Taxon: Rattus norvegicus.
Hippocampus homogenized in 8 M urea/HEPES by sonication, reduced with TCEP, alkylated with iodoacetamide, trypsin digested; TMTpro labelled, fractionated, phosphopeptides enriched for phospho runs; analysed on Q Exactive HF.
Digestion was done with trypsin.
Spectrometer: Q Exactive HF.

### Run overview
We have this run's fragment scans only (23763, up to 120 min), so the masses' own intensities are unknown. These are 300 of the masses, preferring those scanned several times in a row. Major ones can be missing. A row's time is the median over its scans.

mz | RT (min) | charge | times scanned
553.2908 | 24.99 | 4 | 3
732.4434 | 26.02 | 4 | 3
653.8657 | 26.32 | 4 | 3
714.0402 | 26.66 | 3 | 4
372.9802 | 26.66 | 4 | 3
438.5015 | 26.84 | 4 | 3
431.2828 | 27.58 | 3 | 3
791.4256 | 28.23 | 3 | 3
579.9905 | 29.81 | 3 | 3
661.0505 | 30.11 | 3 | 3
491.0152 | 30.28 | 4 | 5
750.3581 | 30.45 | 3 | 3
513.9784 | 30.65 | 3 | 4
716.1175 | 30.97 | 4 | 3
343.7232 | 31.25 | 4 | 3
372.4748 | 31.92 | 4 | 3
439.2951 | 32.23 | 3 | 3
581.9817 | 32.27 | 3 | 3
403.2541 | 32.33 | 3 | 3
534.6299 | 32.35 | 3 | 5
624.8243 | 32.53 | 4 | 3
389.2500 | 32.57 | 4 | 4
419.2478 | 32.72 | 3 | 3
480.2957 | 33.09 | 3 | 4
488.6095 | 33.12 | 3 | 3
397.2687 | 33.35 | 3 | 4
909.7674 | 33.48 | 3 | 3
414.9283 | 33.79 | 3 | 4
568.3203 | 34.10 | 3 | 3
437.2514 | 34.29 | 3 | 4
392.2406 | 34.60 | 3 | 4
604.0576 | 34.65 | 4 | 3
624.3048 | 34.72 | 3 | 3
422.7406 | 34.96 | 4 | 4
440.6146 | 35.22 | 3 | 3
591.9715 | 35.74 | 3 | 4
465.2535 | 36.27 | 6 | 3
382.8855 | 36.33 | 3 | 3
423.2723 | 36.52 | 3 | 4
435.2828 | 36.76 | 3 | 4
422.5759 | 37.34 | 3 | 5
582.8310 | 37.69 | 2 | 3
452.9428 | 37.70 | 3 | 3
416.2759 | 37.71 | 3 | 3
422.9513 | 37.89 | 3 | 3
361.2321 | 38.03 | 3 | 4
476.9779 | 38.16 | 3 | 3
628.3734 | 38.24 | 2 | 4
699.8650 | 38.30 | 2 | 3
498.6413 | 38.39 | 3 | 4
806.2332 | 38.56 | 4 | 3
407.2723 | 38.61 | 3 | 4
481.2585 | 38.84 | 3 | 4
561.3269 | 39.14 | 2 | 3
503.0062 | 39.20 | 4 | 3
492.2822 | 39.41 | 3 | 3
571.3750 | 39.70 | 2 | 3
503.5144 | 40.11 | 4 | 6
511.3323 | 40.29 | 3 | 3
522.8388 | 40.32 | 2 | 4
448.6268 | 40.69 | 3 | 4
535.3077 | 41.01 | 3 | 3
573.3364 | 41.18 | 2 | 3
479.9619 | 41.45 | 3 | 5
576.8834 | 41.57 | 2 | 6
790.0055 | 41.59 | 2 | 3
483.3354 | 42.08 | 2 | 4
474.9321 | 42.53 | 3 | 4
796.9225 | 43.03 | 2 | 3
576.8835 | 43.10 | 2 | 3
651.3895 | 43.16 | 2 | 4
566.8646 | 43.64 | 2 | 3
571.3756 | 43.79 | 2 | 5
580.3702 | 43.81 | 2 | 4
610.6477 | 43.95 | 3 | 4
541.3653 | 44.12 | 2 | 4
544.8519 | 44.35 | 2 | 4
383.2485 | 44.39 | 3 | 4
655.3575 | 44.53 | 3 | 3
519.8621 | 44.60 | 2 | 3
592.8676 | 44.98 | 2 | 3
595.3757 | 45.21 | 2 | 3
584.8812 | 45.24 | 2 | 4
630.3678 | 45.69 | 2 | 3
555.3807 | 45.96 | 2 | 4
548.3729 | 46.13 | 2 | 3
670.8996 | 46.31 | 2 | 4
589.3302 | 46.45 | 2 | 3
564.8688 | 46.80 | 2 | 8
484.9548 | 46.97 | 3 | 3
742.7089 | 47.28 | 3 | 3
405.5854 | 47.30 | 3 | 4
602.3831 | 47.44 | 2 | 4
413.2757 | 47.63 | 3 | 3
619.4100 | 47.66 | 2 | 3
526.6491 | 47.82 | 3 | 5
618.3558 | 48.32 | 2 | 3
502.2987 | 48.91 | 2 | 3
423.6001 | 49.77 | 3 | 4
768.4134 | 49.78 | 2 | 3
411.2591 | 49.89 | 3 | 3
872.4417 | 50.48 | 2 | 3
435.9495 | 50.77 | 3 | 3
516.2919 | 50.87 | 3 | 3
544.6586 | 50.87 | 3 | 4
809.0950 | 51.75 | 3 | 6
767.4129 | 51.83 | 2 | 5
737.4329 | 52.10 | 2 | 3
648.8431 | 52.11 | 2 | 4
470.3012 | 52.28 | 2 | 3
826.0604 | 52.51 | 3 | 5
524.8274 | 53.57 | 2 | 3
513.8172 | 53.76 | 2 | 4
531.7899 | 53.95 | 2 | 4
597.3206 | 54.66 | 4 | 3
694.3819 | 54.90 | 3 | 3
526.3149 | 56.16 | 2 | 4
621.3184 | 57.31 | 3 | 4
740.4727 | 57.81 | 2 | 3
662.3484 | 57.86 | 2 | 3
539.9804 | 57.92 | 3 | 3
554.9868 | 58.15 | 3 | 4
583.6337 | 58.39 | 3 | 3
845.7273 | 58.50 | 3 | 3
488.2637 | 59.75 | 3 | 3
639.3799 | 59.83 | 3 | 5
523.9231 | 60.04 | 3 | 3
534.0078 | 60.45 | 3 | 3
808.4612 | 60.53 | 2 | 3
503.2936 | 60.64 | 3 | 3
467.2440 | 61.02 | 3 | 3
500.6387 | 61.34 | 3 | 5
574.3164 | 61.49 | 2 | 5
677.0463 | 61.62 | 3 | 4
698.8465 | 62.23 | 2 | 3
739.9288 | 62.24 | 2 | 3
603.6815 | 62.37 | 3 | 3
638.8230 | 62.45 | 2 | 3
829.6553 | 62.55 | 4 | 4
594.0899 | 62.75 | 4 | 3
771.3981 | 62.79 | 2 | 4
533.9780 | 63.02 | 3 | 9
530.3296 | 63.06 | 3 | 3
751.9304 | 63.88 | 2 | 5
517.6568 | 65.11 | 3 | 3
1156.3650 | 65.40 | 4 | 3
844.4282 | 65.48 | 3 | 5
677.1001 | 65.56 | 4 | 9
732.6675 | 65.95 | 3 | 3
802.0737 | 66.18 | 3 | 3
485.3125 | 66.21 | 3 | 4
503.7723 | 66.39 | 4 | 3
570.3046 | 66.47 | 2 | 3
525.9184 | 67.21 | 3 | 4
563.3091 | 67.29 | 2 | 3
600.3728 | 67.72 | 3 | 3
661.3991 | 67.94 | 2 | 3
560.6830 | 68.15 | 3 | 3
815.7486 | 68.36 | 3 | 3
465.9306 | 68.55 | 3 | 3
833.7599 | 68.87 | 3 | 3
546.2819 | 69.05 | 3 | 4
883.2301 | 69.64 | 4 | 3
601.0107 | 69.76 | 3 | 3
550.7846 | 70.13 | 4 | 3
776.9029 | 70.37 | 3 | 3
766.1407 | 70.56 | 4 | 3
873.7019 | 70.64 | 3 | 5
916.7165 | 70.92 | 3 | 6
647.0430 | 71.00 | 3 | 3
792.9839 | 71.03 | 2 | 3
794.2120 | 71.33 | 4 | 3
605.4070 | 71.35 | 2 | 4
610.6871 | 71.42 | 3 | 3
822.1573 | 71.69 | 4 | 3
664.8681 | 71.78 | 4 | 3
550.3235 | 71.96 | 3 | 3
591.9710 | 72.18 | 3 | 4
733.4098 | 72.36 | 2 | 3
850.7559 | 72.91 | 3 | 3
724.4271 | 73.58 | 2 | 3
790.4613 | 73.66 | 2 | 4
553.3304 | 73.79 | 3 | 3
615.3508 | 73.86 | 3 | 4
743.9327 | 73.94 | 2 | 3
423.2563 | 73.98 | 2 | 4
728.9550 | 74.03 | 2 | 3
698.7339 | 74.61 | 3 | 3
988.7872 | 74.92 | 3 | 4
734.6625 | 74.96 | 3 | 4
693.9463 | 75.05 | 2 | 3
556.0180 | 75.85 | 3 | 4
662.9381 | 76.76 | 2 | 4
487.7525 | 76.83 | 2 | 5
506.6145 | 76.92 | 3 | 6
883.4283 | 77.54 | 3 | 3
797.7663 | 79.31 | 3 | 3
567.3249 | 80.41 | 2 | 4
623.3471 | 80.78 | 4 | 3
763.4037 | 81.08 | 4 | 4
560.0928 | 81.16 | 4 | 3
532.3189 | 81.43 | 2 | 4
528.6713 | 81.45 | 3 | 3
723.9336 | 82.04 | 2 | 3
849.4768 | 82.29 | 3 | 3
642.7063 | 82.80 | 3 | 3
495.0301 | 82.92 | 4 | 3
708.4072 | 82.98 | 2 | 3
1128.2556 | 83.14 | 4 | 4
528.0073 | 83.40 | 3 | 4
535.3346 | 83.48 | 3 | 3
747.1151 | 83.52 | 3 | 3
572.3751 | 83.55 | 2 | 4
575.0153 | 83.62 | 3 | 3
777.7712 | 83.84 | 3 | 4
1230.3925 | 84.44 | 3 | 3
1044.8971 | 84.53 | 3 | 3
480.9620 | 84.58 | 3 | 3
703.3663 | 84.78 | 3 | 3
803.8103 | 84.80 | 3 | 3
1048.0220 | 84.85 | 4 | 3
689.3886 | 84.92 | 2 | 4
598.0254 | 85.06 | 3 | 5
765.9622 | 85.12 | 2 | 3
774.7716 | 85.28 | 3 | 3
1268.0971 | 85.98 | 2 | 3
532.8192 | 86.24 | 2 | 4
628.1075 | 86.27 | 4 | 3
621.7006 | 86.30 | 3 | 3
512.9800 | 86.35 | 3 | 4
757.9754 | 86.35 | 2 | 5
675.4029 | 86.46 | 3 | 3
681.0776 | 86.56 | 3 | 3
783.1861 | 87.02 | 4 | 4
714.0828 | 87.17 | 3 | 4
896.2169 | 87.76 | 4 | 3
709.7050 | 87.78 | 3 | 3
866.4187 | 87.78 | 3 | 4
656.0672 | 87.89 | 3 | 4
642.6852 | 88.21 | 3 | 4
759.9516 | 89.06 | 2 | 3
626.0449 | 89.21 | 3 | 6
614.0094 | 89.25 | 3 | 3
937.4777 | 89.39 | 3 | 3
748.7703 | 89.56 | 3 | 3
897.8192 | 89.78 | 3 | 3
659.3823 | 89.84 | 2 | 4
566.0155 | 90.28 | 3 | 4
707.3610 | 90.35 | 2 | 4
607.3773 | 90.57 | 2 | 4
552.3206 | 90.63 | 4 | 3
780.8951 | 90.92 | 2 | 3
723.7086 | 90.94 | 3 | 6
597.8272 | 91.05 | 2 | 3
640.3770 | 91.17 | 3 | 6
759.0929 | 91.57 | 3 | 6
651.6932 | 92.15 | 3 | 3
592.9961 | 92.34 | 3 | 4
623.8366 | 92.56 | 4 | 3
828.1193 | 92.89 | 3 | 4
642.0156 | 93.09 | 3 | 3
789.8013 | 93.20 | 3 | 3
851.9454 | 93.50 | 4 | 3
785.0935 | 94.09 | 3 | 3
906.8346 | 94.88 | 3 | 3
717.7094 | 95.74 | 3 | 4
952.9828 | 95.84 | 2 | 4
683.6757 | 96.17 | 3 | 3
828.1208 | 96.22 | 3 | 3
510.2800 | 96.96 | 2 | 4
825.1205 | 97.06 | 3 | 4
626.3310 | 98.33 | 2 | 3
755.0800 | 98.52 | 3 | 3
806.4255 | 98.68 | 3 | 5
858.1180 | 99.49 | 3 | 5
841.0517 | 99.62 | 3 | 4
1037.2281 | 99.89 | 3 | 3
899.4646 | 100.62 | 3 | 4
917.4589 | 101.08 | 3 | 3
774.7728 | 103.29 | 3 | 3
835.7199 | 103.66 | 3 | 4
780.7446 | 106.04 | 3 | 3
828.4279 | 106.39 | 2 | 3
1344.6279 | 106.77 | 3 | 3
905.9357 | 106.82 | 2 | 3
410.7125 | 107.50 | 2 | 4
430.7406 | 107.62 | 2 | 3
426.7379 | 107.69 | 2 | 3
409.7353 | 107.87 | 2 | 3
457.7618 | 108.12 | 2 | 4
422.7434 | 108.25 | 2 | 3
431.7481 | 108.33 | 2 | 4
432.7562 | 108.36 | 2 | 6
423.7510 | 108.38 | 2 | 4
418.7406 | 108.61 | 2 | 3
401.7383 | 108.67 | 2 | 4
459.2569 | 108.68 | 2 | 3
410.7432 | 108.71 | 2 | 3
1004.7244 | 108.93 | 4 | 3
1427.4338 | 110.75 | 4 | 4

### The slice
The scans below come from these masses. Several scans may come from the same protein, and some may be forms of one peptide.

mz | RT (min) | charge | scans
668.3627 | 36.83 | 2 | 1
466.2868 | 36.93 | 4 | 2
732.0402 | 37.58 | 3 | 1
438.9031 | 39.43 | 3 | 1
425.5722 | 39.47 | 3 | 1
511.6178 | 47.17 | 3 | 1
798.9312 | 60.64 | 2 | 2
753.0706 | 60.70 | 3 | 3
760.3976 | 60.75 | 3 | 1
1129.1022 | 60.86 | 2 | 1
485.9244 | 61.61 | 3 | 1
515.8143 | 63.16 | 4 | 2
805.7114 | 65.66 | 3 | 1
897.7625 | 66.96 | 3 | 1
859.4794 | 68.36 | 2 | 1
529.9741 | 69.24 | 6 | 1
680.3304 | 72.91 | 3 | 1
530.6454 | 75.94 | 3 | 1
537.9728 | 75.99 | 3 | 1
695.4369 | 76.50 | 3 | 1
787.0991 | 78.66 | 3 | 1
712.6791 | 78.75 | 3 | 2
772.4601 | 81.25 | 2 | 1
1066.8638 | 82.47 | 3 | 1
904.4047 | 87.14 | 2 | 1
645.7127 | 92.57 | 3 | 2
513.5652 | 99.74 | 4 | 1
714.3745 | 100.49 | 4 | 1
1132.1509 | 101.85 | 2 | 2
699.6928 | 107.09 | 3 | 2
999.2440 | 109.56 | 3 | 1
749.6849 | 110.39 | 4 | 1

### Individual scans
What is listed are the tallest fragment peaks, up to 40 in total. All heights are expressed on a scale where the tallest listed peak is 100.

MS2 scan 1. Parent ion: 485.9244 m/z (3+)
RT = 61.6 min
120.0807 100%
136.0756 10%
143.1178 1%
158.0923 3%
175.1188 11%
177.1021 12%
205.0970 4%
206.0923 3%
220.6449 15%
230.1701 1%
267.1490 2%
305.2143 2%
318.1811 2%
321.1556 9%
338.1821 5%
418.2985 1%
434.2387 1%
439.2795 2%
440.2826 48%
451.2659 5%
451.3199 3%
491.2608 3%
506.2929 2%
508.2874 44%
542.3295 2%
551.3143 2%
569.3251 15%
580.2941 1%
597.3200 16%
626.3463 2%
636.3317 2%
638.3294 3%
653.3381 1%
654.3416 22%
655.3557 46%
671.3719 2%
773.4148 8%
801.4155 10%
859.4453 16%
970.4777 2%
Matched peaks: 120.08 = immonium F, 136.08 = immonium Y, 158.09 = y1-NH3, 175.12 = y1, 177.10 = int. GF-CO, 205.10 = int. GF, 305.21 = tag ion, 318.18 = int. FGL, 321.16 = y2-NH3, 338.18 = y2, 434.24 = y3-NH3, 440.28 = a1, 451.27 = y3, 491.26 = y4-NH3, 508.29 = y4, 569.33 = a2, 597.32 = b2, 626.35 = a3, 636.33 = b3-H2O, 638.33 = y5-NH3, 654.34 = b3, 655.36 = y5, 773.41 = a4, 801.42 = b4, 859.45 = y7, 970.48 = y8-H2O
Suggested sequence: (tmtpro)-YEGFFGLYR, 99%
Source protein: Electrogenic aspartate/glutamate antiporter SLC25A12, mitochondrial (Slc25a12, F1LX07) (or a close relative)

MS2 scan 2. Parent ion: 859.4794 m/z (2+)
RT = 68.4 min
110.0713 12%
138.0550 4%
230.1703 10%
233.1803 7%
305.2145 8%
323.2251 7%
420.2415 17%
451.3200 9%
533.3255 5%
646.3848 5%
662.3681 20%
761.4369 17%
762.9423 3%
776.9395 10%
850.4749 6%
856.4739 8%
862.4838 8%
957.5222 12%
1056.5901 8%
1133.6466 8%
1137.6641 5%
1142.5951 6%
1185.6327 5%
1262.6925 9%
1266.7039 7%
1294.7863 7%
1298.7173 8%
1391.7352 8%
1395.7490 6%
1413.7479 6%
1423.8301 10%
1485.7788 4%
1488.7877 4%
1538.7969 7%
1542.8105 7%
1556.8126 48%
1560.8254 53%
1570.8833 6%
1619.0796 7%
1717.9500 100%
Matched peaks: 305.21 = tag ion, 420.24 = b1, 533.33 = b2, 662.37 = b3, 761.44 = b4, 776.94 = b8(2+), 850.47 = prec-H2O(2+), 856.47 = y4, 862.48 = b5, 957.52 = y5, 1056.59 = y6, 1185.63 = y7, 1294.79 = b6, 1298.72 = y8, 1423.83 = b7, 1717.95 = prec
Suggested sequence: (tmtpro)-DIEVTK(tmtpro)EEF, 99%
Source protein: Electrogenic aspartate/glutamate antiporter SLC25A12, mitochondrial (Slc25a12, F1LX07)

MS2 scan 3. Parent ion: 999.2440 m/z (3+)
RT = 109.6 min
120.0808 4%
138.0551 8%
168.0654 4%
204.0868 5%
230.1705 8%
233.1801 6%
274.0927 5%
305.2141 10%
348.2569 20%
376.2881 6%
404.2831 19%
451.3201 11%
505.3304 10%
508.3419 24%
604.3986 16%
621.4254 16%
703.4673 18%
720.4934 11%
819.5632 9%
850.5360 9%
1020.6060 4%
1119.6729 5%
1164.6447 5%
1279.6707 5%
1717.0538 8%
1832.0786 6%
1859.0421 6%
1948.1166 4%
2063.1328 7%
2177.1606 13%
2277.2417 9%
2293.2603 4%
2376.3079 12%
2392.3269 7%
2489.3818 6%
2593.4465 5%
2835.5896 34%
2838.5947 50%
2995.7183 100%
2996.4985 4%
Matched peaks: 120.08 = immonium F, 305.21 = tag ion, 376.29 = a1, 404.28 = b1, 451.32 = y1, 505.33 = b2, 508.34 = y2, 604.40 = b3, 621.43 = y3, 703.47 = b4, 720.49 = y4, 819.56 = y5, 850.54 = b5, 1020.61 = b7-H2O, 1119.67 = b8-H2O, 1164.64 = y8, 1279.67 = y9, 1717.05 = b10, 1832.08 = b11, 1859.04 = y11, 2177.16 = b14, 2293.26 = y15, 2392.33 = y16, 2995.72 = prec
Suggested sequence: (tmtpro)-VTVVFSTVFK(tmtpro)DDDDVVIGK(tmtpro), 99%
Source protein: Actin-related protein 2/3 complex subunit 2 (Arpc2, P85970)

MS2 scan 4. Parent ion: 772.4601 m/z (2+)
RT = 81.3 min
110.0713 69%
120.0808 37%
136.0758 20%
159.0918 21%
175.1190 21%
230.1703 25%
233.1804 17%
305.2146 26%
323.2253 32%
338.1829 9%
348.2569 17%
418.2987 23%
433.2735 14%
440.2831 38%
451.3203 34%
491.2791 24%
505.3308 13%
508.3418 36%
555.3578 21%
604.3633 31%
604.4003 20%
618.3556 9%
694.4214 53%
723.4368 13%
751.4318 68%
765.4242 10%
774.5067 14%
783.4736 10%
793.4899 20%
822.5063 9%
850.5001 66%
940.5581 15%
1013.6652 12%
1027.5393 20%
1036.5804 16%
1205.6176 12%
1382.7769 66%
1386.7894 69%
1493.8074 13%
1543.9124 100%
Matched peaks: 120.08 = immonium F, 159.09 = immonium W, 305.21 = tag ion, 451.32 = y1, 491.28 = b2, 508.34 = y2, 604.36 = b3, 694.42 = y3, 723.44 = a4, 751.43 = b4, 793.49 = y4, 822.51 = a5, 850.50 = b5, 940.56 = y5, 1036.58 = b6, 1543.91 = prec
Suggested sequence: (tmtpro)-GELFVWGK(tmtpro), 99%
Source protein: RCC1 like (Rcc1l, A0ABK0M5M7)

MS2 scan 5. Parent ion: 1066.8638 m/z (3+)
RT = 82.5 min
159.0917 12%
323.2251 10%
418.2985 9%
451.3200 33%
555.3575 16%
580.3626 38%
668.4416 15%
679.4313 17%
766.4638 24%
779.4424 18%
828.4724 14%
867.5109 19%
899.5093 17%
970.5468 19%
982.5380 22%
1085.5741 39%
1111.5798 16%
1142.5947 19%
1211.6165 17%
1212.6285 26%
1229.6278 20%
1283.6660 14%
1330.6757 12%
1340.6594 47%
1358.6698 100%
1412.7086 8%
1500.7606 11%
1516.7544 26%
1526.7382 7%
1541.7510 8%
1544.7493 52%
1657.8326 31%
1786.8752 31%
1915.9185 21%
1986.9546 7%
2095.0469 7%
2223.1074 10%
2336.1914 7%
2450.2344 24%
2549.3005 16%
Matched peaks: 159.09 = immonium W, 418.30 = b1, 451.32 = y1, 555.36 = b2, 580.36 = y2, 668.44 = b3, 679.43 = y3, 766.46 = y4, 828.47 = b4, 867.51 = y5, 899.51 = b5, 970.55 = b6, 982.54 = y6, 1085.57 = b7, 1111.58 = y7, 1142.59 = b8, 1211.62 = b9-H2O, 1212.63 = y8, 1229.63 = b9, 1283.67 = y9, 1330.68 = a10, 1340.66 = b10-H2O, 1358.67 = b10, 1412.71 = y10, 1516.75 = a11, 1526.74 = b11-H2O, 1541.75 = y11, 1544.75 = b11, 1657.83 = b12, 1786.88 = b13, 1915.92 = b14, 1986.95 = b15
Suggested sequence: (tmtpro)-LHIC(cam)AADGSEWLEEATEDTSVEK(tmtpro), 99%
Source protein: Ubiquitin-associated domain-containing protein 1 (Ubac1, Q5XIR9)

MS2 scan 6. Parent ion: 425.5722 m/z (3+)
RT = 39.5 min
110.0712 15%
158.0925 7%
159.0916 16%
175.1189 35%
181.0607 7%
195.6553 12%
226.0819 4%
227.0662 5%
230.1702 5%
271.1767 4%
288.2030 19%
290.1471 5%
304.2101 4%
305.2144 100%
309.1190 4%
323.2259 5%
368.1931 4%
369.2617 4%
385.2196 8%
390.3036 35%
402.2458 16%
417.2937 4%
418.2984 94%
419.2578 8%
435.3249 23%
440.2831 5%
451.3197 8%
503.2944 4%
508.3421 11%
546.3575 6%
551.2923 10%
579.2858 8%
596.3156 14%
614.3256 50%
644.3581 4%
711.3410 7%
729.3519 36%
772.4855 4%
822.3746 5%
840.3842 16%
Matched peaks: 158.09 = y1-NH3, 175.12 = y1, 227.07 = int. DE(-h2o), 271.18 = y2-NH3, 288.20 = y2, 305.21 = tag ion, 385.22 = y3-NH3, 390.30 = a1, 402.25 = y3, 418.30 = b1, 503.29 = y4, 546.36 = b2, 596.32 = y5-H2O, 614.33 = y5, 644.36 = b3-NH3, 711.34 = y6-H2O, 729.35 = y6, 840.38 = y7-NH3
Suggested sequence: (tmtpro)-LQDE(-h2o)TNLR, 65%; else (tmtpro)-LQDET(-h2o)NLR, 25%
Localization is not certain.
Source protein: Glial fibrillary acidic protein (Gfap, P47819)

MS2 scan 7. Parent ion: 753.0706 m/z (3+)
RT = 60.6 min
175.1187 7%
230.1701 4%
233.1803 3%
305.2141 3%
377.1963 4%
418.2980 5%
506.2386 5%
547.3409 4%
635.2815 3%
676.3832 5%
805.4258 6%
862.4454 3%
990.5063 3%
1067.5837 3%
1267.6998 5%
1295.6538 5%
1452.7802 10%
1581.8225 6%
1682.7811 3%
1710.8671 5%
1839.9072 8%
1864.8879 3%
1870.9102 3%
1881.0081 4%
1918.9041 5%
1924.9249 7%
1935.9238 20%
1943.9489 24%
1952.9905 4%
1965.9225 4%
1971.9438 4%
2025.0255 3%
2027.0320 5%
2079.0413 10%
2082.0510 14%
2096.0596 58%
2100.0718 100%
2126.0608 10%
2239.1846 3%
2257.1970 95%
Matched peaks: 175.12 = y1, 305.21 = tag ion, 377.20 = y3, 418.30 = b1, 506.24 = y4, 547.34 = b2, 635.28 = y5, 676.38 = b3, 805.43 = b4, 862.45 = b5, 990.51 = b6, 1067.58 = y6, 1267.70 = y8, 1452.78 = y10, 1581.82 = y11, 1710.87 = y12, 1839.91 = y13, 1881.01 = b11, 2257.20 = prec
Suggested sequence: (tmtpro)-LEEEGQSLK(tmtpro)EEMAR, 99%
Source protein: Glial fibrillary acidic protein (Gfap, P47819)

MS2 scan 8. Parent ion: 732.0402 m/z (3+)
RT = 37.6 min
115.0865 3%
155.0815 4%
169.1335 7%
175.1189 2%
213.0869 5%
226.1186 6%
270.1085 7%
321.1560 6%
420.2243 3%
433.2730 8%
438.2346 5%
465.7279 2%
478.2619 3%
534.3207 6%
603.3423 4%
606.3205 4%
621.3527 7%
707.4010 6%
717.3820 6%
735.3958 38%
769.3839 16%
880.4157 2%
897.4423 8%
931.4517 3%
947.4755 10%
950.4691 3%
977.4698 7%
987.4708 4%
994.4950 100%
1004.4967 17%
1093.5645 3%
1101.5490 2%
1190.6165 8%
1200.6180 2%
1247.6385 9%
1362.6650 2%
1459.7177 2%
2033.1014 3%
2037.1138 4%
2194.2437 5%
Matched peaks: 155.08 = int. GP, 175.12 = y1, 213.09 = int. PN(deam), 226.12 = int. PQ, 270.11 = int. PN(deam)G, 433.27 = b1, 478.26 = y4, 534.32 = b2, 603.34 = b3-H2O, 606.32 = y5, 621.35 = b3, 707.40 = a4, 717.38 = b4-H2O, 735.40 = b4, 769.38 = y6, 880.42 = y7-NH3, 897.44 = y7, 947.48 = b6, 977.47 = y8-NH3, 987.47 = b7-NH3, 994.50 = y8, 1004.50 = b7, 1093.56 = y9, 1101.55 = b8, 1190.62 = y10, 1200.62 = b9, 1247.64 = y11, 1362.67 = y12, 1459.72 = y13
Suggested sequence: (tmtpro)-QTSNPN(deam)GPVPQYQTTTR, 99%
Source protein: Plakophilin 4 (Pkp4, F1M2K6)

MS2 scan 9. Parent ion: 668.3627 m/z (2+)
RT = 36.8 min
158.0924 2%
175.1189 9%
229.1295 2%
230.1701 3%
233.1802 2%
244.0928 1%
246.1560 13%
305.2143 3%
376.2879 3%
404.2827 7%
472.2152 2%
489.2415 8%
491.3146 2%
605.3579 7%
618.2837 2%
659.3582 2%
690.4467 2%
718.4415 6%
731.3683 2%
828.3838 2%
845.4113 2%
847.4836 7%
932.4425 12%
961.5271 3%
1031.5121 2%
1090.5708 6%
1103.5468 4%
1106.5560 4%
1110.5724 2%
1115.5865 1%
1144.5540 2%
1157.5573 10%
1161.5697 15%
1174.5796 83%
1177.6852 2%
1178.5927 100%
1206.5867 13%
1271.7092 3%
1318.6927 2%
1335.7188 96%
Matched peaks: 158.09 = y1-NH3, 175.12 = y1, 229.13 = y2-NH3, 246.16 = y2, 305.21 = tag ion, 376.29 = a1, 404.28 = b1, 472.22 = y4-NH3, 489.24 = y4, 491.31 = b2, 605.36 = b3, 618.28 = y5, 659.36 = prec-H2O(2+), 690.45 = a4, 718.44 = b4, 731.37 = y6, 828.38 = y7-NH3, 845.41 = y7, 847.48 = b5, 932.44 = y8, 961.53 = b6, 1090.57 = b7, 1335.72 = prec
Suggested sequence: (tmtpro)-VSNLENEAR, 99%
Source protein: Laminin subunit gamma-1 (Lamc1, F1MAA7)

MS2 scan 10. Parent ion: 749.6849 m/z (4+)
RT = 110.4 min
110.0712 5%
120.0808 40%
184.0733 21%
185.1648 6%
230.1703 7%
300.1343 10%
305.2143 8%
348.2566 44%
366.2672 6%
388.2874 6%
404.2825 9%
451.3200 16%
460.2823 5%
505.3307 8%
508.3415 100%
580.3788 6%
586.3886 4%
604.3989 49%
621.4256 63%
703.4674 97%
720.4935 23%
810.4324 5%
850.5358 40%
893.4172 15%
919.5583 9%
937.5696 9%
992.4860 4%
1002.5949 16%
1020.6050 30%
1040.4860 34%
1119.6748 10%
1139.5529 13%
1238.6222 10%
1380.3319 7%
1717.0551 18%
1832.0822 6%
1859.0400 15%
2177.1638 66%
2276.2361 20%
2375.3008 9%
Same neutral mass as scan 3, at another charge. Shared peaks include scan 3's b10, b11, b14, y1, y2, y3, y4 and y11.
Matched peaks: 120.08 = immonium F, 305.21 = tag ion, 404.28 = b1, 451.32 = y1, 505.33 = b2, 508.34 = y2, 580.38 = int. FK(tmtpro), 586.39 = b3-H2O, 604.40 = b3, 621.43 = y3, 703.47 = b4, 720.49 = y4, 810.43 = int. FK(tmtpro)DD, 850.54 = b5, 919.56 = b6-H2O, 937.57 = b6, 1020.61 = b7-H2O, 1119.67 = b8-H2O, 1717.06 = b10, 1832.08 = b11, 1859.04 = y11, 2177.16 = b14, 2276.24 = b15, 2375.30 = b16
Suggested sequence: (tmtpro)-VTVVFSTVFK(tmtpro)DDDDVVIGK(tmtpro), 99%
Source protein: Actin-related protein 2/3 complex subunit 2 (Arpc2, P85970)

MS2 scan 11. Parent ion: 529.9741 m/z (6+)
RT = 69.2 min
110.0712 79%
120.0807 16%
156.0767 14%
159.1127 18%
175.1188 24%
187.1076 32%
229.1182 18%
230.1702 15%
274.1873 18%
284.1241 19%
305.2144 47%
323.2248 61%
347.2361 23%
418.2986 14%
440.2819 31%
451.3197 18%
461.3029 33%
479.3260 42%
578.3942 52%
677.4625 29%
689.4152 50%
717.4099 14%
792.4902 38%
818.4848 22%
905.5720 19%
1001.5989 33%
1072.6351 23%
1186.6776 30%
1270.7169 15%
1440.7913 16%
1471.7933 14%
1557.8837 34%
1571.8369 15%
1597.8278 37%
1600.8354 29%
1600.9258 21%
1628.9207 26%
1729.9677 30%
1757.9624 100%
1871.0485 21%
Matched peaks: -
Suggested sequence: none found

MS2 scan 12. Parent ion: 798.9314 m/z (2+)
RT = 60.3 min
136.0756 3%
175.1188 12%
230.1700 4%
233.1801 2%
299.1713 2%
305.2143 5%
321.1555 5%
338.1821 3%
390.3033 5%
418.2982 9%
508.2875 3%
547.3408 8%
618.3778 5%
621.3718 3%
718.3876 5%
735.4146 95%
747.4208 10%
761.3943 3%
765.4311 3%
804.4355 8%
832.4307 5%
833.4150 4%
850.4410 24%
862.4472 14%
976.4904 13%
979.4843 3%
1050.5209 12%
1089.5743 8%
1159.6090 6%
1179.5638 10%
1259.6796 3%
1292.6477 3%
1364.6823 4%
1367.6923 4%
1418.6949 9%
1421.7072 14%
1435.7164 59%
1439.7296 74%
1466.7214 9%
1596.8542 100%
Matched peaks: 136.08 = immonium Y, 175.12 = y1, 299.17 = int. NLA, 305.21 = tag ion, 321.16 = y2-NH3, 338.18 = y2, 390.30 = a1, 418.30 = b1, 508.29 = y4, 547.34 = b2, 618.38 = b3, 621.37 = y5, 718.39 = y6-NH3, 735.41 = y6, 747.42 = b4, 833.42 = y7-NH3, 850.44 = y7, 862.45 = b5, 976.49 = b6, 979.48 = y8, 1050.52 = y9, 1089.57 = b7, 1179.56 = y10, 1259.68 = b9, 1596.85 = prec
Suggested sequence: (tmtpro)-LEAEN(deam)NLAVYR, 99%
Source protein: Glial fibrillary acidic protein (Gfap, P47819)

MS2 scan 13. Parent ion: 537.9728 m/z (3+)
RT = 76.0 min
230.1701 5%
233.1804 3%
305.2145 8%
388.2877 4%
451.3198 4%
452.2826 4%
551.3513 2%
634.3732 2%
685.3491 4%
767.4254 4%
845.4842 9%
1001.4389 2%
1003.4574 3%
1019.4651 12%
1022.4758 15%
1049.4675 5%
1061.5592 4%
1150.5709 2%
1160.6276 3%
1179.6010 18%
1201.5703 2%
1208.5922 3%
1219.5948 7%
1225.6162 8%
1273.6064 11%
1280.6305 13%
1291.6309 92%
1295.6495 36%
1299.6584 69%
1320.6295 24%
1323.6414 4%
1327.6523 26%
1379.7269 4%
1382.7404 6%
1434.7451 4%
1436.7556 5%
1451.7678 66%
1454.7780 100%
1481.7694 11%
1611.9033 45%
Matched peaks: -
Suggested sequence: no confident match

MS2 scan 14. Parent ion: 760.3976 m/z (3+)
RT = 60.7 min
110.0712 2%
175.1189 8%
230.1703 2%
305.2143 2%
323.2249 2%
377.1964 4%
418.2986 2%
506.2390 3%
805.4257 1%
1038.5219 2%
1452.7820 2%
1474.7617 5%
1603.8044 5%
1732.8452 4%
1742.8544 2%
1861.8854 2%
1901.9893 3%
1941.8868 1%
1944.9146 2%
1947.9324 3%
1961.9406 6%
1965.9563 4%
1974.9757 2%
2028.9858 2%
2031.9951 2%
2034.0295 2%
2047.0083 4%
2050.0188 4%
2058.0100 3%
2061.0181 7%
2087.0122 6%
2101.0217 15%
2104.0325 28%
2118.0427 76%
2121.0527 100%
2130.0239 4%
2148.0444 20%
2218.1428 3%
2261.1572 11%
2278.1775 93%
Matched peaks: 175.12 = y1, 305.21 = tag ion, 377.20 = y3, 418.30 = b1, 506.24 = y4, 1452.78 = y10, 1603.80 = y11, 1732.85 = y12, 1861.89 = y13, 2034.03 = b12
Suggested sequence: (tmtpro)-LEEEGQSLK(tmtpro)EEMAR with a sodium ion in place of a proton (+21.982 Da) (unlocalised), 40%
Source protein: Glial fibrillary acidic protein (Gfap, P47819), if the peptide is right

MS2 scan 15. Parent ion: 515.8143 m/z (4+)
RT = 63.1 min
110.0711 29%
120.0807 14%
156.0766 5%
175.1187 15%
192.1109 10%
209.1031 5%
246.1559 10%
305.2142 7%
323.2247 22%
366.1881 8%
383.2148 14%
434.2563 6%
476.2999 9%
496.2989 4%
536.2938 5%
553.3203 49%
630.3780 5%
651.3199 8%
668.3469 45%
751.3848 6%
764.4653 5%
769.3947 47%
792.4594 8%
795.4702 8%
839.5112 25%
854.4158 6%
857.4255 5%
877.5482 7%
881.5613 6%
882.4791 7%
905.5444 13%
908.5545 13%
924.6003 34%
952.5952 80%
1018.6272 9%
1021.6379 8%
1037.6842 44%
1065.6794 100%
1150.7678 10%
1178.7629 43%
Matched peaks: -
Suggested sequence: no confident match

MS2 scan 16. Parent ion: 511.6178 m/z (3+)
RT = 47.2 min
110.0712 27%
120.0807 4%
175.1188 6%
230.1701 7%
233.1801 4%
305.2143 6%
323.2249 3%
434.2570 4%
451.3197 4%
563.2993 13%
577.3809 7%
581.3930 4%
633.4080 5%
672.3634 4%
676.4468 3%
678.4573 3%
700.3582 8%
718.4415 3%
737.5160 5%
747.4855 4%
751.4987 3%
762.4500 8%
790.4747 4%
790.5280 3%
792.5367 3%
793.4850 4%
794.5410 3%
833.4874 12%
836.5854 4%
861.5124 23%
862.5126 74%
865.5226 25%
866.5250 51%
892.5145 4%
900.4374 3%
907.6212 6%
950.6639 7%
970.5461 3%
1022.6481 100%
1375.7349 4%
Matched peaks: 110.07 = immonium H, 120.08 = immonium F, 175.12 = y1, 305.21 = tag ion, 434.26 = b1, 563.30 = b2, 633.41 = y5, 672.36 = a3, 700.36 = b3, 762.45 = y6, 833.49 = y7, 900.44 = b5, 970.55 = y8
Suggested sequence: (tmtpro)-EEHAEFVLVR, 99%
Source protein: DNA-binding protein SATB (Satb1, A0A0G2JYZ8)

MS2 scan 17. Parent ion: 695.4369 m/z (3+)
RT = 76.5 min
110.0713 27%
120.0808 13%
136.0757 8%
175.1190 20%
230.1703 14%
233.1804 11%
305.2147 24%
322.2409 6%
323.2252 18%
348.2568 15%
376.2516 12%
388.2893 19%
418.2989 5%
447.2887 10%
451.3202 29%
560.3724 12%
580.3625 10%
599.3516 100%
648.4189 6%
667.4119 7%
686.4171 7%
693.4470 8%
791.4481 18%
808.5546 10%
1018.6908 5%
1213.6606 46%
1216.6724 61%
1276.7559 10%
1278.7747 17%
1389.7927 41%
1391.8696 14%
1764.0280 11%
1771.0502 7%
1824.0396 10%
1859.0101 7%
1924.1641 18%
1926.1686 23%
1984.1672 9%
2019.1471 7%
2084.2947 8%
Matched peaks: 305.21 = tag ion, 348.26 = a1, 376.25 = b1, 451.32 = y1, 580.36 = y2, 693.45 = y3, 808.55 = b2, 1018.69 = b4, 1276.76 = y8, 1278.77 = b6, 1391.87 = b7, 2084.29 = prec
Suggested sequence: (tmtpro)-AK(tmtpro)PLMELIEK(tmtpro), 99%
Source protein: Endothelin-converting enzyme 1 (Ece1, P42893)

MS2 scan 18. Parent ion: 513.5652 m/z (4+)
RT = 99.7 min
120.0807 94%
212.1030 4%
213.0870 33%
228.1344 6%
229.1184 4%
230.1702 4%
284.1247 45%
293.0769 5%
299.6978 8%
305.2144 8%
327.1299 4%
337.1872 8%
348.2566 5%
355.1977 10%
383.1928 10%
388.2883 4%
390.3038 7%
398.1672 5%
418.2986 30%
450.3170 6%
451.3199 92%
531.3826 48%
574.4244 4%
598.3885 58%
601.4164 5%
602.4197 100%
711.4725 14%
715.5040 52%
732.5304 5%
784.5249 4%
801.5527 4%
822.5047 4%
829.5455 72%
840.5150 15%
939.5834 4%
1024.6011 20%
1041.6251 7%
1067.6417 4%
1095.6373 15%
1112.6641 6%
Matched peaks: 120.08 = immonium F, 212.10 = int. NP, 213.09 = int. PD, 228.13 = int. LN, 229.12 = int. VE, 284.12 = int. PDA, 299.70 = y2(2+), 305.21 = tag ion, 327.13 = int. NPD, 383.19 = int. PDAV, 390.30 = a1, 398.17 = int. NPDA, 418.30 = b1, 451.32 = y1, 531.38 = b2, 574.42 = a3, 598.39 = y2, 602.42 = b3, 711.47 = y3, 715.50 = b4, 801.55 = a5, 822.50 = y4-H2O, 829.55 = b5, 840.52 = y4, 939.58 = y5, 1024.60 = b7-NH3, 1041.63 = b7, 1095.64 = b8-NH3, 1112.66 = b8
Suggested sequence: (tmtpro)-LLALNPDAVELFK(tmtpro), 99%
Source protein: Ubiquitin-associated domain-containing protein 1 (Ubac1, Q5XIR9)

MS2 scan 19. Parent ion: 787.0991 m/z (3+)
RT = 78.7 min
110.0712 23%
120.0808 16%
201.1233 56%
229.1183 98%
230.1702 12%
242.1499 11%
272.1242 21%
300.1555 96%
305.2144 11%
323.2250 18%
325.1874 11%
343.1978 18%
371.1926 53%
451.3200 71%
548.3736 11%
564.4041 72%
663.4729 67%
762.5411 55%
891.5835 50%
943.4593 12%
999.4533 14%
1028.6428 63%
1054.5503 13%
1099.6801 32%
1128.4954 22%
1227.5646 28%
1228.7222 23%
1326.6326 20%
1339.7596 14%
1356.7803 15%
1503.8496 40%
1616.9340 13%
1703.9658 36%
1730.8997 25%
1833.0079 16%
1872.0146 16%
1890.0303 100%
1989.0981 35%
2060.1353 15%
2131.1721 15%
Matched peaks: 110.07 = immonium H, 120.08 = immonium F, 201.12 = a2, 229.12 = b2, 242.15 = int. AAV, 272.12 = int. EAA, 300.16 = b3, 305.21 = tag ion, 343.20 = a4, 371.19 = b4, 451.32 = y1, 564.40 = y2, 663.47 = y3, 762.54 = y4, 891.58 = y5, 1028.64 = y6, 1099.68 = y7, 1228.72 = y8, 1339.76 = y9-NH3, 1356.78 = y9, 1503.85 = y10, 1616.93 = y11, 1703.97 = y12, 1833.01 = y13, 1872.01 = y14-H2O, 1890.03 = y14, 1989.10 = y15, 2060.14 = y16, 2131.17 = y17
Suggested sequence: VEAAVGESLFQEAHEVVLK(tmtpro), 99%
Source protein: glutathione transferase (Gstt3, A0A8I6GKZ0)

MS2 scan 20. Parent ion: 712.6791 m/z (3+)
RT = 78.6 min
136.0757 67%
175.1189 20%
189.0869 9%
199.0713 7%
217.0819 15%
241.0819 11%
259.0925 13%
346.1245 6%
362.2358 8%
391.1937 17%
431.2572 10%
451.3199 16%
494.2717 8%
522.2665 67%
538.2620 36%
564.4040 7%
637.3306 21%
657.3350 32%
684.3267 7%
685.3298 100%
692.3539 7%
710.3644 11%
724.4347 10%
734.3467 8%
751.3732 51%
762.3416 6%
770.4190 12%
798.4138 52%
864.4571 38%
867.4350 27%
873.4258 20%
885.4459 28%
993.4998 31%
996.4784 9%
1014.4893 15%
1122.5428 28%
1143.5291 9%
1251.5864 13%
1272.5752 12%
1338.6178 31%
Matched peaks: 136.08 = immonium Y, 175.12 = y1, 189.09 = int. SE-CO, 199.07 = int. SE-H2O, 217.08 = int. SE, 241.08 = int. EE-H2O, 259.09 = int. EE, 346.12 = int. SEE, 362.24 = b1, 391.19 = y3, 494.27 = a2, 522.27 = b2, 538.26 = y4, 637.33 = y5, 657.34 = a3, 685.33 = b3, 734.35 = y6-NH3, 751.37 = y6, 770.42 = a4, 798.41 = b4, 864.46 = y7, 867.44 = b5-H2O, 885.45 = b5, 993.50 = y8, 996.48 = b6-H2O, 1014.49 = b6, 1122.54 = y9, 1143.53 = b7, 1251.59 = y10, 1272.58 = b8, 1338.62 = y11
Suggested sequence: (tmtpro)-GC(cam)YLSEEELNVFSER, 99%
Source protein: Guanine deaminase (Gda, Q9WTT6)

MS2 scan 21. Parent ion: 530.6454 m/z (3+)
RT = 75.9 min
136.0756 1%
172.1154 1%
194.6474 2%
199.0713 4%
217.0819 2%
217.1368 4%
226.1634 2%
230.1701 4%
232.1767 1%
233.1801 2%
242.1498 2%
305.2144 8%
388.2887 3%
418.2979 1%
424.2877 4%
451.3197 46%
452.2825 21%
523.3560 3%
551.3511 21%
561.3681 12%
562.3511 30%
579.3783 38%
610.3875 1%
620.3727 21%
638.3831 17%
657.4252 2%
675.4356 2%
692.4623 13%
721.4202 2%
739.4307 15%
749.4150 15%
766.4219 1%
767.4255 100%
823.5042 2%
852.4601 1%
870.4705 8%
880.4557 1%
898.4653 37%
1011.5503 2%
Matched peaks: 199.07 = int. SE-H2O, 217.08 = int. SE, 226.16 = y1(2+), 242.15 = int. LQ, 305.21 = tag ion, 424.29 = a1, 451.32 = y1, 452.28 = b1, 523.36 = a2, 551.35 = b2, 561.37 = y2-H2O, 562.35 = y2-NH3, 579.38 = y2, 610.39 = a3, 620.37 = b3-H2O, 638.38 = b3, 675.44 = y3-NH3, 692.46 = y3, 739.43 = a4, 749.42 = b4-H2O, 767.43 = b4, 823.50 = y4, 870.47 = a5, 880.46 = b5-H2O, 898.47 = b5, 1011.55 = b6
Suggested sequence: (tmtpro)-FVSEMLQK(tmtpro), 99%
Source protein: Guanine deaminase (Gda, Q9WTT6)

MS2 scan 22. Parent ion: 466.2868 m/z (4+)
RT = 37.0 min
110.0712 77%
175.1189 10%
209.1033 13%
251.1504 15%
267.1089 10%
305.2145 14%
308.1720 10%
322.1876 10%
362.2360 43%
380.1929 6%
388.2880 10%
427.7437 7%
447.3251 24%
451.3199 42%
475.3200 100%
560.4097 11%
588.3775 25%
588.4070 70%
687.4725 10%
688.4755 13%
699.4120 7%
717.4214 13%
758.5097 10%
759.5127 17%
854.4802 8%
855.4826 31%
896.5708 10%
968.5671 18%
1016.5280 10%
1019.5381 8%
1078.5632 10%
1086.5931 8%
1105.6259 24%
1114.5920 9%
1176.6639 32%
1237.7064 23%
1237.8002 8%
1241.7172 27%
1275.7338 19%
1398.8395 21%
Matched peaks: 110.07 = immonium H, 209.10 = int. AH, 251.15 = int. HL, 267.11 = int. HE, 305.21 = tag ion, 308.17 = int. VAH, 322.19 = int. AHL, 362.24 = b1, 380.19 = int. LHE, 427.74 = y4(2+), 447.33 = a2, 451.32 = y1, 475.32 = b2, 560.41 = a3, 588.38 = y2, 588.41 = b3, 687.47 = b4, 699.41 = y3-H2O, 717.42 = y3, 758.51 = b5, 854.48 = y4
Suggested sequence: (tmtpro)-GLLVAHLHEHK(tmtpro), 99%
Source protein: Phosphoinositide 3-kinase regulatory subunit 4 (Pik3r4, P0C0R5)

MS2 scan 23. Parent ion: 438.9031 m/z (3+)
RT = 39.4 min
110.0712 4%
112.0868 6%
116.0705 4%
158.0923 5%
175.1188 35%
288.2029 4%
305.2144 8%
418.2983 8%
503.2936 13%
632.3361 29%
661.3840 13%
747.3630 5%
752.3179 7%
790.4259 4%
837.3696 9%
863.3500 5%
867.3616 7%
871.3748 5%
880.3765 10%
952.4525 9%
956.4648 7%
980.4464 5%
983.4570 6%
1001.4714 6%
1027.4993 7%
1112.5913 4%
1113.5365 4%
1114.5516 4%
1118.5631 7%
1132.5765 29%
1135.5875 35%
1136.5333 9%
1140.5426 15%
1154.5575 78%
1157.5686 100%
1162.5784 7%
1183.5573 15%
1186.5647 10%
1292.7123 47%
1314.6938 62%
Matched peaks: 112.09 = immonium R-NH3, 158.09 = y1-NH3, 175.12 = y1, 288.20 = y2, 305.21 = tag ion, 418.30 = b1, 503.29 = y4, 661.38 = b3, 752.32 = y6-NH3, 880.38 = y7-NH3, 1027.50 = b6, 1314.69 = prec
Suggested sequence: (tmtpro)-LQDETNLR plus a sodium ion in place of a proton (+21.982 Da), site not determined, 90%
Source protein: Glial fibrillary acidic protein (Gfap, P47819)

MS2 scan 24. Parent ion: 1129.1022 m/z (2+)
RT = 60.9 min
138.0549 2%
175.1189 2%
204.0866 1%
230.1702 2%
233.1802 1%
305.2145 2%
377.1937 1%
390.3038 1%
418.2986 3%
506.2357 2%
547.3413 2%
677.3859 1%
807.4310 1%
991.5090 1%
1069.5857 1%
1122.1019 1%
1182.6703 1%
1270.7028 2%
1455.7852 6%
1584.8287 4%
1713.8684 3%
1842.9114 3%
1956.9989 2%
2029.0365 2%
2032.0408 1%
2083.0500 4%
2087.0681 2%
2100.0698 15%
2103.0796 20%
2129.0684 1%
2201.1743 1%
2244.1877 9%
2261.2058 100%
Same neutral mass as scan 7, at another charge and at about the same time. Recurring here: that scan's b1, b2, y1, y3 and y4.
Matched peaks: 175.12 = y1, 305.21 = tag ion, 377.19 = y3, 390.30 = a1, 418.30 = b1, 506.24 = y4, 547.34 = b2, 2083.05 = b13
Suggested sequence: (tmtpro)-LEEEGQSLK(tmtpro)EEMAR, 90%
Source protein: Glial fibrillary acidic protein (Gfap, P47819)

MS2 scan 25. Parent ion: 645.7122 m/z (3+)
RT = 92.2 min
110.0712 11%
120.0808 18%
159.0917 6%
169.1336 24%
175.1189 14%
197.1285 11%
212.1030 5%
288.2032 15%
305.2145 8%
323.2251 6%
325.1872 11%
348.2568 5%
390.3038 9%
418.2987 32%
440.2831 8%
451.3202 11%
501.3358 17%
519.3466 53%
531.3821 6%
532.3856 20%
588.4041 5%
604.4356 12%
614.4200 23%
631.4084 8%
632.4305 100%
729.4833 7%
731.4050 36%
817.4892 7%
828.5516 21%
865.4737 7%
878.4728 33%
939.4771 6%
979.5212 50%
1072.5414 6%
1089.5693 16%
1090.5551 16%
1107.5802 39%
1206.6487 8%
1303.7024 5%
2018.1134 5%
Matched peaks: 120.08 = immonium F, 169.13 = int. PV-CO, 175.12 = y1, 197.13 = int. PV, 288.20 = y2, 305.21 = tag ion, 325.19 = int. PVQ, 390.30 = a1, 418.30 = b1, 501.34 = b2-H2O, 519.35 = b2, 604.44 = a3, 614.42 = b3-H2O, 632.43 = b3, 729.48 = b4, 731.41 = y6, 828.55 = b5, 878.47 = y7, 979.52 = y8, 1089.57 = y9-H2O, 1090.56 = y9-NH3, 1107.58 = y9, 1206.65 = y10, 1303.70 = y11
Suggested sequence: (tmtpro)-ITIPVQTFSN(deam)LQIR, 70%; else (tmtpro)-ITIPVQTFSNLQ(deam)IR, 30%
Localization is not certain.
Source protein: Glial fibrillary acidic protein (Gfap, P47819)

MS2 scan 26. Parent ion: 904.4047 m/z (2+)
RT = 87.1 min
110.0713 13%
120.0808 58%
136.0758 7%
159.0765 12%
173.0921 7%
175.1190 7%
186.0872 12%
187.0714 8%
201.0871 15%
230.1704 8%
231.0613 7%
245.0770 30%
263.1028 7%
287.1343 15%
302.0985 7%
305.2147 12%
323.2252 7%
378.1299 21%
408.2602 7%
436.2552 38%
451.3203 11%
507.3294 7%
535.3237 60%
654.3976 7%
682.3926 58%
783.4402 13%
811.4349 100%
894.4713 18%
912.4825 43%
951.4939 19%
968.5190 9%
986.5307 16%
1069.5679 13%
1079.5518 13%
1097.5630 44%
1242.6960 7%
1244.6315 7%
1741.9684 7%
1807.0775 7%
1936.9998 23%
Matched peaks: 120.08 = immonium F, 159.08 = int. TG, 173.09 = int. AE-CO, 186.09 = int. GQ, 187.07 = int. DA, 201.09 = int. AE, 231.06 = int. DD, 245.08 = y2-H2O, 263.10 = int. FD, 287.13 = int. TGQ, 302.10 = int. DDA, 305.21 = tag ion, 378.13 = int. FDD, 408.26 = a1, 436.26 = b1, 507.33 = a2, 535.32 = b2, 654.40 = a3, 682.39 = b3, 783.44 = a4, 811.43 = b4, 894.47 = b5-H2O, 912.48 = b5, 951.49 = b6-H2O, 1069.57 = a7, 1079.55 = b7-H2O, 1097.56 = b7, 1244.63 = b8
Suggested sequence: (tmtpro)-MVFETGQFDDAED, 99%
Source protein: Coordinator of PRMT5 and differentiation stimulator (Coprs, A0ABK0L8L8)

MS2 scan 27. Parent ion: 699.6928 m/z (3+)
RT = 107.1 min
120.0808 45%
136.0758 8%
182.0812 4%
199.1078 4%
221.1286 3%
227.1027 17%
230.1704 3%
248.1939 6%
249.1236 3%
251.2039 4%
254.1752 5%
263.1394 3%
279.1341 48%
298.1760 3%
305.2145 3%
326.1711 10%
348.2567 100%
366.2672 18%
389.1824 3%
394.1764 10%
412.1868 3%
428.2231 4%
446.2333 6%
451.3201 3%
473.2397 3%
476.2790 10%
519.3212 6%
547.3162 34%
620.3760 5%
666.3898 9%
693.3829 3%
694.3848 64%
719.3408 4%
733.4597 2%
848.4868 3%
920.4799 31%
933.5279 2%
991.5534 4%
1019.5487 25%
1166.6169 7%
Matched peaks: 120.08 = immonium F, 136.08 = immonium Y, 182.08 = y1, 199.11 = int. PE-CO, 221.13 = int. TF-CO, 227.10 = int. PE, 249.12 = int. TF, 279.13 = y2, 305.21 = tag ion, 326.17 = int. PEV, 389.18 = y3-H2O, 394.18 = int. FYT-H2O, 412.19 = int. FYT, 473.24 = int. FPEV, 476.28 = b2, 519.32 = a3, 547.32 = b3, 666.39 = a4, 694.38 = b4, 920.48 = b6, 991.55 = a7, 1019.55 = b7, 1166.62 = b8
Suggested sequence: (tmtpro)-GNAFPEVFYTFLQPY, 99%
Source protein: Phosphoinositide 3-kinase regulatory subunit 4 (Pik3r4, P0C0R5)

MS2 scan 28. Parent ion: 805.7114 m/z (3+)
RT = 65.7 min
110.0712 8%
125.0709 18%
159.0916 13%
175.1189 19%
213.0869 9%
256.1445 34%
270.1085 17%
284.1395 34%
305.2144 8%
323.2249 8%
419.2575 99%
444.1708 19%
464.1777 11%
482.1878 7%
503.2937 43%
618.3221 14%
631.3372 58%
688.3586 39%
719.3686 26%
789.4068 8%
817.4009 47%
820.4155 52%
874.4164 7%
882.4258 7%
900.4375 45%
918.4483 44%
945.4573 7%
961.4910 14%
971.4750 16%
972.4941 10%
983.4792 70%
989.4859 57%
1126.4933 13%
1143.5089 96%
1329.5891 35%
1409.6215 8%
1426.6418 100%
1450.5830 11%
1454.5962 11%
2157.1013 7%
Matched peaks: 159.09 = immonium W, 175.12 = y1, 213.09 = int. PD, 256.14 = int. PW-CO, 270.11 = int. PDG, 284.14 = int. PW, 305.21 = tag ion, 419.26 = b1, 444.17 = int. PWC(cam), 503.29 = y4, 618.32 = y5, 631.34 = b3, 688.36 = b4, 719.37 = y6, 789.41 = a5, 817.40 = b5, 820.42 = y7, 900.44 = b6-H2O, 918.45 = b6, 961.49 = a7, 971.48 = b7-H2O, 983.48 = y8, 989.49 = b7, 1126.49 = y9-NH3, 1143.51 = y9, 1329.59 = y10, 1409.62 = y11-NH3, 1426.64 = y11
Suggested sequence: (tmtpro)-NPDGETAPWC(cam)YTTDSQLR, 99%
Source protein: Plasminogen (Plg, Q01177)

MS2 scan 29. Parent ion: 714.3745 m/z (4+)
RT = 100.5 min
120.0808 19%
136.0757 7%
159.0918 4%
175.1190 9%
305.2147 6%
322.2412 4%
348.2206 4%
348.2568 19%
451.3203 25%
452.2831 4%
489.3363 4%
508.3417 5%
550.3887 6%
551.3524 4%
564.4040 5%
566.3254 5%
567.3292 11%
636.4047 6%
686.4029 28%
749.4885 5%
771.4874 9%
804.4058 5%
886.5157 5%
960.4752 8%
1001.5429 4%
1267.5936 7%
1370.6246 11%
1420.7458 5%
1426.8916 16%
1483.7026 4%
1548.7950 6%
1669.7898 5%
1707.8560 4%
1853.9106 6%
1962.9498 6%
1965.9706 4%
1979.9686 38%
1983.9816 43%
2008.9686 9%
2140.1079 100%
Matched peaks: 120.08 = immonium F, 305.21 = tag ion, 451.32 = y1, 452.28 = b1, 550.39 = y2, 2008.97 = b16-H2O
Suggested sequence: (tmtpro)-FC(cam)VSDTENNLGFALGPMFVK(tmtpro), 60%
Source protein: Endothelin-converting enzyme 1 (Ece1, P42893), if the peptide is right

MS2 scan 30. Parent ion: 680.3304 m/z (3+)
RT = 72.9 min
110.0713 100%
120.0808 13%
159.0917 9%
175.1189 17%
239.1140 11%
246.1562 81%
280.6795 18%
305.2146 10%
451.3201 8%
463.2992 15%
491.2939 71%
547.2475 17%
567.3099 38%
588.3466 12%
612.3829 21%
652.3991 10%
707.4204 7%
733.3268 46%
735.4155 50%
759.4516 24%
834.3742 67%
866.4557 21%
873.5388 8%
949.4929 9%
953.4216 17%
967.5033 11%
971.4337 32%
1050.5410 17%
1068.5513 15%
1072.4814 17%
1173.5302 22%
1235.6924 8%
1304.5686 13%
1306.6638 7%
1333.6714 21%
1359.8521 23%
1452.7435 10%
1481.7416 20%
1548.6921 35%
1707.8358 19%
Matched peaks: 110.07 = immonium H, 120.08 = immonium F, 159.09 = immonium W, 175.12 = y1, 239.11 = int. TH, 246.16 = y2, 305.21 = tag ion, 463.30 = a1, 491.29 = b1, 547.25 = y5, 588.35 = b2, 707.42 = a3, 733.33 = y6, 735.42 = b3, 834.37 = y7, 866.46 = b4, 949.49 = b5-H2O, 953.42 = y8-H2O, 967.50 = b5, 971.43 = y8, 1050.54 = b6-H2O, 1068.55 = b6, 1072.48 = y9, 1173.53 = y10, 1304.57 = y11, 1306.66 = b8, 1548.69 = y13
Suggested sequence: (tmtpro)-WPFMTTHTWGEDAR, 99%
Source protein: Neuroendocrine convertase 2 (Pcsk2, P28841)

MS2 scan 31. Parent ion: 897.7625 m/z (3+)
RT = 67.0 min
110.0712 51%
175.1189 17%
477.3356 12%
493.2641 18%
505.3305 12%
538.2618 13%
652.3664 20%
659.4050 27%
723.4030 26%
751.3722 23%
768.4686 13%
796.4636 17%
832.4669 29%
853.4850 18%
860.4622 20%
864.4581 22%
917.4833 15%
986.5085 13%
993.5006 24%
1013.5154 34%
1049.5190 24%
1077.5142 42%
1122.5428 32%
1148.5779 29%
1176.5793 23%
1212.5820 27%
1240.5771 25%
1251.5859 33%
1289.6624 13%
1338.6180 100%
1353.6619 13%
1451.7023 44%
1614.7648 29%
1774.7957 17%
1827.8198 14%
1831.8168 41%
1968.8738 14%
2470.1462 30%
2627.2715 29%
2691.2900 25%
Relative to scan 20, the neutral mass is about 555.25 Da heavier. Recurring here: that scan's y1, y4, y6, y7, y8, y9, y10 and y11. Moved by the same mass: that scan's b1 to 917.48 (b6 here), b2 to 1077.51 (b7 here), b3 to 1240.58 (b8 here), b4 to 1353.66 (b9 here), b8 to 1827.82 (b13 here).
Matched peaks: 110.07 = immonium H, 175.12 = y1, 477.34 = a2, 505.33 = b2, 538.26 = y4, 652.37 = b3, 659.41 = b4-CH4SO, 723.40 = b4, 751.37 = y6, 796.46 = b5-CH4SO, 832.47 = a5, 853.49 = b6-CH4SO, 860.46 = b5, 864.46 = y7, 917.48 = b6, 993.50 = y8, 1013.52 = b7-CH4SO, 1049.52 = a7, 1077.51 = b7, 1122.54 = y9, 1176.58 = b8-CH4SO, 1212.58 = a8, 1240.58 = b8, 1251.59 = y10, 1289.66 = b9-CH4SO, 1338.62 = y11, 1353.66 = b9, 1451.70 = y12, 1614.76 = y13, 1774.80 = y14, 1827.82 = b13, 1831.82 = y15, 1968.87 = y16
Suggested sequence: (tmtpro)-TVM(ox)AHGC(cam)YLSEEELNVFSER, 99%
Source protein: Guanine deaminase (Gda, Q9WTT6)

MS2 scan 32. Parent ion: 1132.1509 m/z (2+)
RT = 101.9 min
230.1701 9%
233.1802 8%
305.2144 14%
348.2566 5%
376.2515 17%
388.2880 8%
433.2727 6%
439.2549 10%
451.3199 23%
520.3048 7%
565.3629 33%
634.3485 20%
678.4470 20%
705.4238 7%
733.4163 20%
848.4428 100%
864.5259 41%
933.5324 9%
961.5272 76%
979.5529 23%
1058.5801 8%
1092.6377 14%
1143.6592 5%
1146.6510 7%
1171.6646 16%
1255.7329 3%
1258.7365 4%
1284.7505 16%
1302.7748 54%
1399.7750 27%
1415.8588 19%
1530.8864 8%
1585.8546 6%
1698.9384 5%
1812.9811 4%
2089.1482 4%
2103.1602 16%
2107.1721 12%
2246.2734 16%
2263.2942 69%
Matched peaks: 305.21 = tag ion, 348.26 = a1, 376.25 = b1, 433.27 = b2, 439.25 = int. DLPL, 451.32 = y1, 520.30 = b3, 565.36 = y2, 634.35 = b4, 678.45 = y3, 705.42 = a5, 733.42 = b5, 848.44 = b6, 864.53 = y4, 933.53 = a7, 961.53 = b7, 979.55 = y5, 1058.58 = b8, 1092.64 = y6, 1171.66 = b9, 1284.75 = b10, 1302.77 = y8, 1399.78 = b11, 1415.86 = y9, 1530.89 = y10, 1585.85 = b12, 1698.94 = b13, 1812.98 = b14, 2263.29 = prec
Suggested sequence: (tmtpro)-AGSNVDLPLLDWLNK(tmtpro), 99%
Source protein: Guanine deaminase (Gda, Q9WTT6)

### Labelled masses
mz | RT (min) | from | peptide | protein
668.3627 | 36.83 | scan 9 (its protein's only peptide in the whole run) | (tmtpro)-VSNLENEAR | Lamc1 (rests on one peptide)
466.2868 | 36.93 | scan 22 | (tmtpro)-GLLVAHLHEHK(tmtpro) | Pik3r4
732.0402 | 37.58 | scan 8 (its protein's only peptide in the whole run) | (tmtpro)-QTSNPN(deam)GPVPQYQTTTR | Pkp4 (rests on one peptide)
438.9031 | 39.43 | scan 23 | (tmtpro)-LQDETNLR, carrying a sodium ion in place of a proton (+21.982 Da) at an undetermined site | Gfap
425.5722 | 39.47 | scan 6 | (tmtpro)-LQDE(-h2o)TNLR (site uncertain) | Gfap
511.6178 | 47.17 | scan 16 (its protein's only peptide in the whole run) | (tmtpro)-EEHAEFVLVR | Satb1 (rests on one peptide)
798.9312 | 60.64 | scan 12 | (tmtpro)-LEAEN(deam)NLAVYR | Gfap
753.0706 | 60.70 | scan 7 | (tmtpro)-LEEEGQSLK(tmtpro)EEMAR | Gfap
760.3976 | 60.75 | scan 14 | (tmtpro)-LEEEGQSLK(tmtpro)EEMAR with a sodium ion in place of a proton (+21.982 Da) (unlocalised) (only a guess) | Gfap, if the peptide is right
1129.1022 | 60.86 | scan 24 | (tmtpro)-LEEEGQSLK(tmtpro)EEMAR | Gfap
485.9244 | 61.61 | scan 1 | (tmtpro)-YEGFFGLYR | Slc25a12 (or a close relative)
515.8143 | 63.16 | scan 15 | not assigned | -
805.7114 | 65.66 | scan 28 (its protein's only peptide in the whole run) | (tmtpro)-NPDGETAPWC(cam)YTTDSQLR | Plg (rests on one peptide)
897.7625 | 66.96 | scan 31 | (tmtpro)-TVM(ox)AHGC(cam)YLSEEELNVFSER | Gda
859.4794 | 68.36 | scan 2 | (tmtpro)-DIEVTK(tmtpro)EEF | Slc25a12
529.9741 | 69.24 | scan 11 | not assigned | -
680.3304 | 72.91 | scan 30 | (tmtpro)-WPFMTTHTWGEDAR | Pcsk2
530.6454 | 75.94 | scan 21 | (tmtpro)-FVSEMLQK(tmtpro) | Gda
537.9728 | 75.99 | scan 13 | not assigned | -
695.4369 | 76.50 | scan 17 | (tmtpro)-AK(tmtpro)PLMELIEK(tmtpro) | Ece1
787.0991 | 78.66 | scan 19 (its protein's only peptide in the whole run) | VEAAVGESLFQEAHEVVLK(tmtpro) | Gstt3 (rests on one peptide)
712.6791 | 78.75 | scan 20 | (tmtpro)-GC(cam)YLSEEELNVFSER | Gda
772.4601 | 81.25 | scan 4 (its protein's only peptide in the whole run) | (tmtpro)-GELFVWGK(tmtpro) | Rcc1l (rests on one peptide)
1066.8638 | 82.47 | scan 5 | (tmtpro)-LHIC(cam)AADGSEWLEEATEDTSVEK(tmtpro) | Ubac1
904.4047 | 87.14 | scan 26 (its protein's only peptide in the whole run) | (tmtpro)-MVFETGQFDDAED | Coprs (rests on one peptide)
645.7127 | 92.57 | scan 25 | (tmtpro)-ITIPVQTFSN(deam)LQIR (site uncertain) | Gfap
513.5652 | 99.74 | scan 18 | (tmtpro)-LLALNPDAVELFK(tmtpro) | Ubac1
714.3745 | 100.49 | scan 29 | (tmtpro)-FC(cam)VSDTENNLGFALGPMFVK(tmtpro) (uncertain) | Ece1, if the peptide is right
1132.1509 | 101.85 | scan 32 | (tmtpro)-AGSNVDLPLLDWLNK(tmtpro) | Gda
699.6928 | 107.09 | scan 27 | (tmtpro)-GNAFPEVFYTFLQPY | Pik3r4
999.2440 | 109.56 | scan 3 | (tmtpro)-VTVVFSTVFK(tmtpro)DDDDVVIGK(tmtpro) | Arpc2
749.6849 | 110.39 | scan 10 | (tmtpro)-VTVVFSTVFK(tmtpro)DDDDVVIGK(tmtpro) | Arpc2

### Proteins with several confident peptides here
- Scans 1 and 2: 2 peptides of Electrogenic aspartate/glutamate antiporter SLC25A12, mitochondrial (Slc25a12, F1LX07). These scans cover residues 245-253 and 381-389 of its 676 residues. 1 of the peptides could also come from a close relative.
- Scans 5 and 18: 2 peptides of Ubiquitin-associated domain-containing protein 1 (Ubac1, Q5XIR9). These scans cover residues 16-38 and 166-178 of its 409 residues.
- Scans 6, 7, 12, 23, 24 and 25: 4 peptides of Glial fibrillary acidic protein (Gfap, P47819). These scans cover residues 153-171, 329-342 and 375-388 of its 430 residues. Scan 14 may belong here too.
- Scans 20, 21, 31 and 32: 4 peptides of Guanine deaminase (Gda, Q9WTT6). These scans cover residues 91-105, 194-201 and 275-294 of its 454 residues.
- Scans 22 and 27: 2 peptides of Phosphoinositide 3-kinase regulatory subunit 4 (Pik3r4, P0C0R5). These scans cover residues 313-327 and 983-993 of its 1358 residues.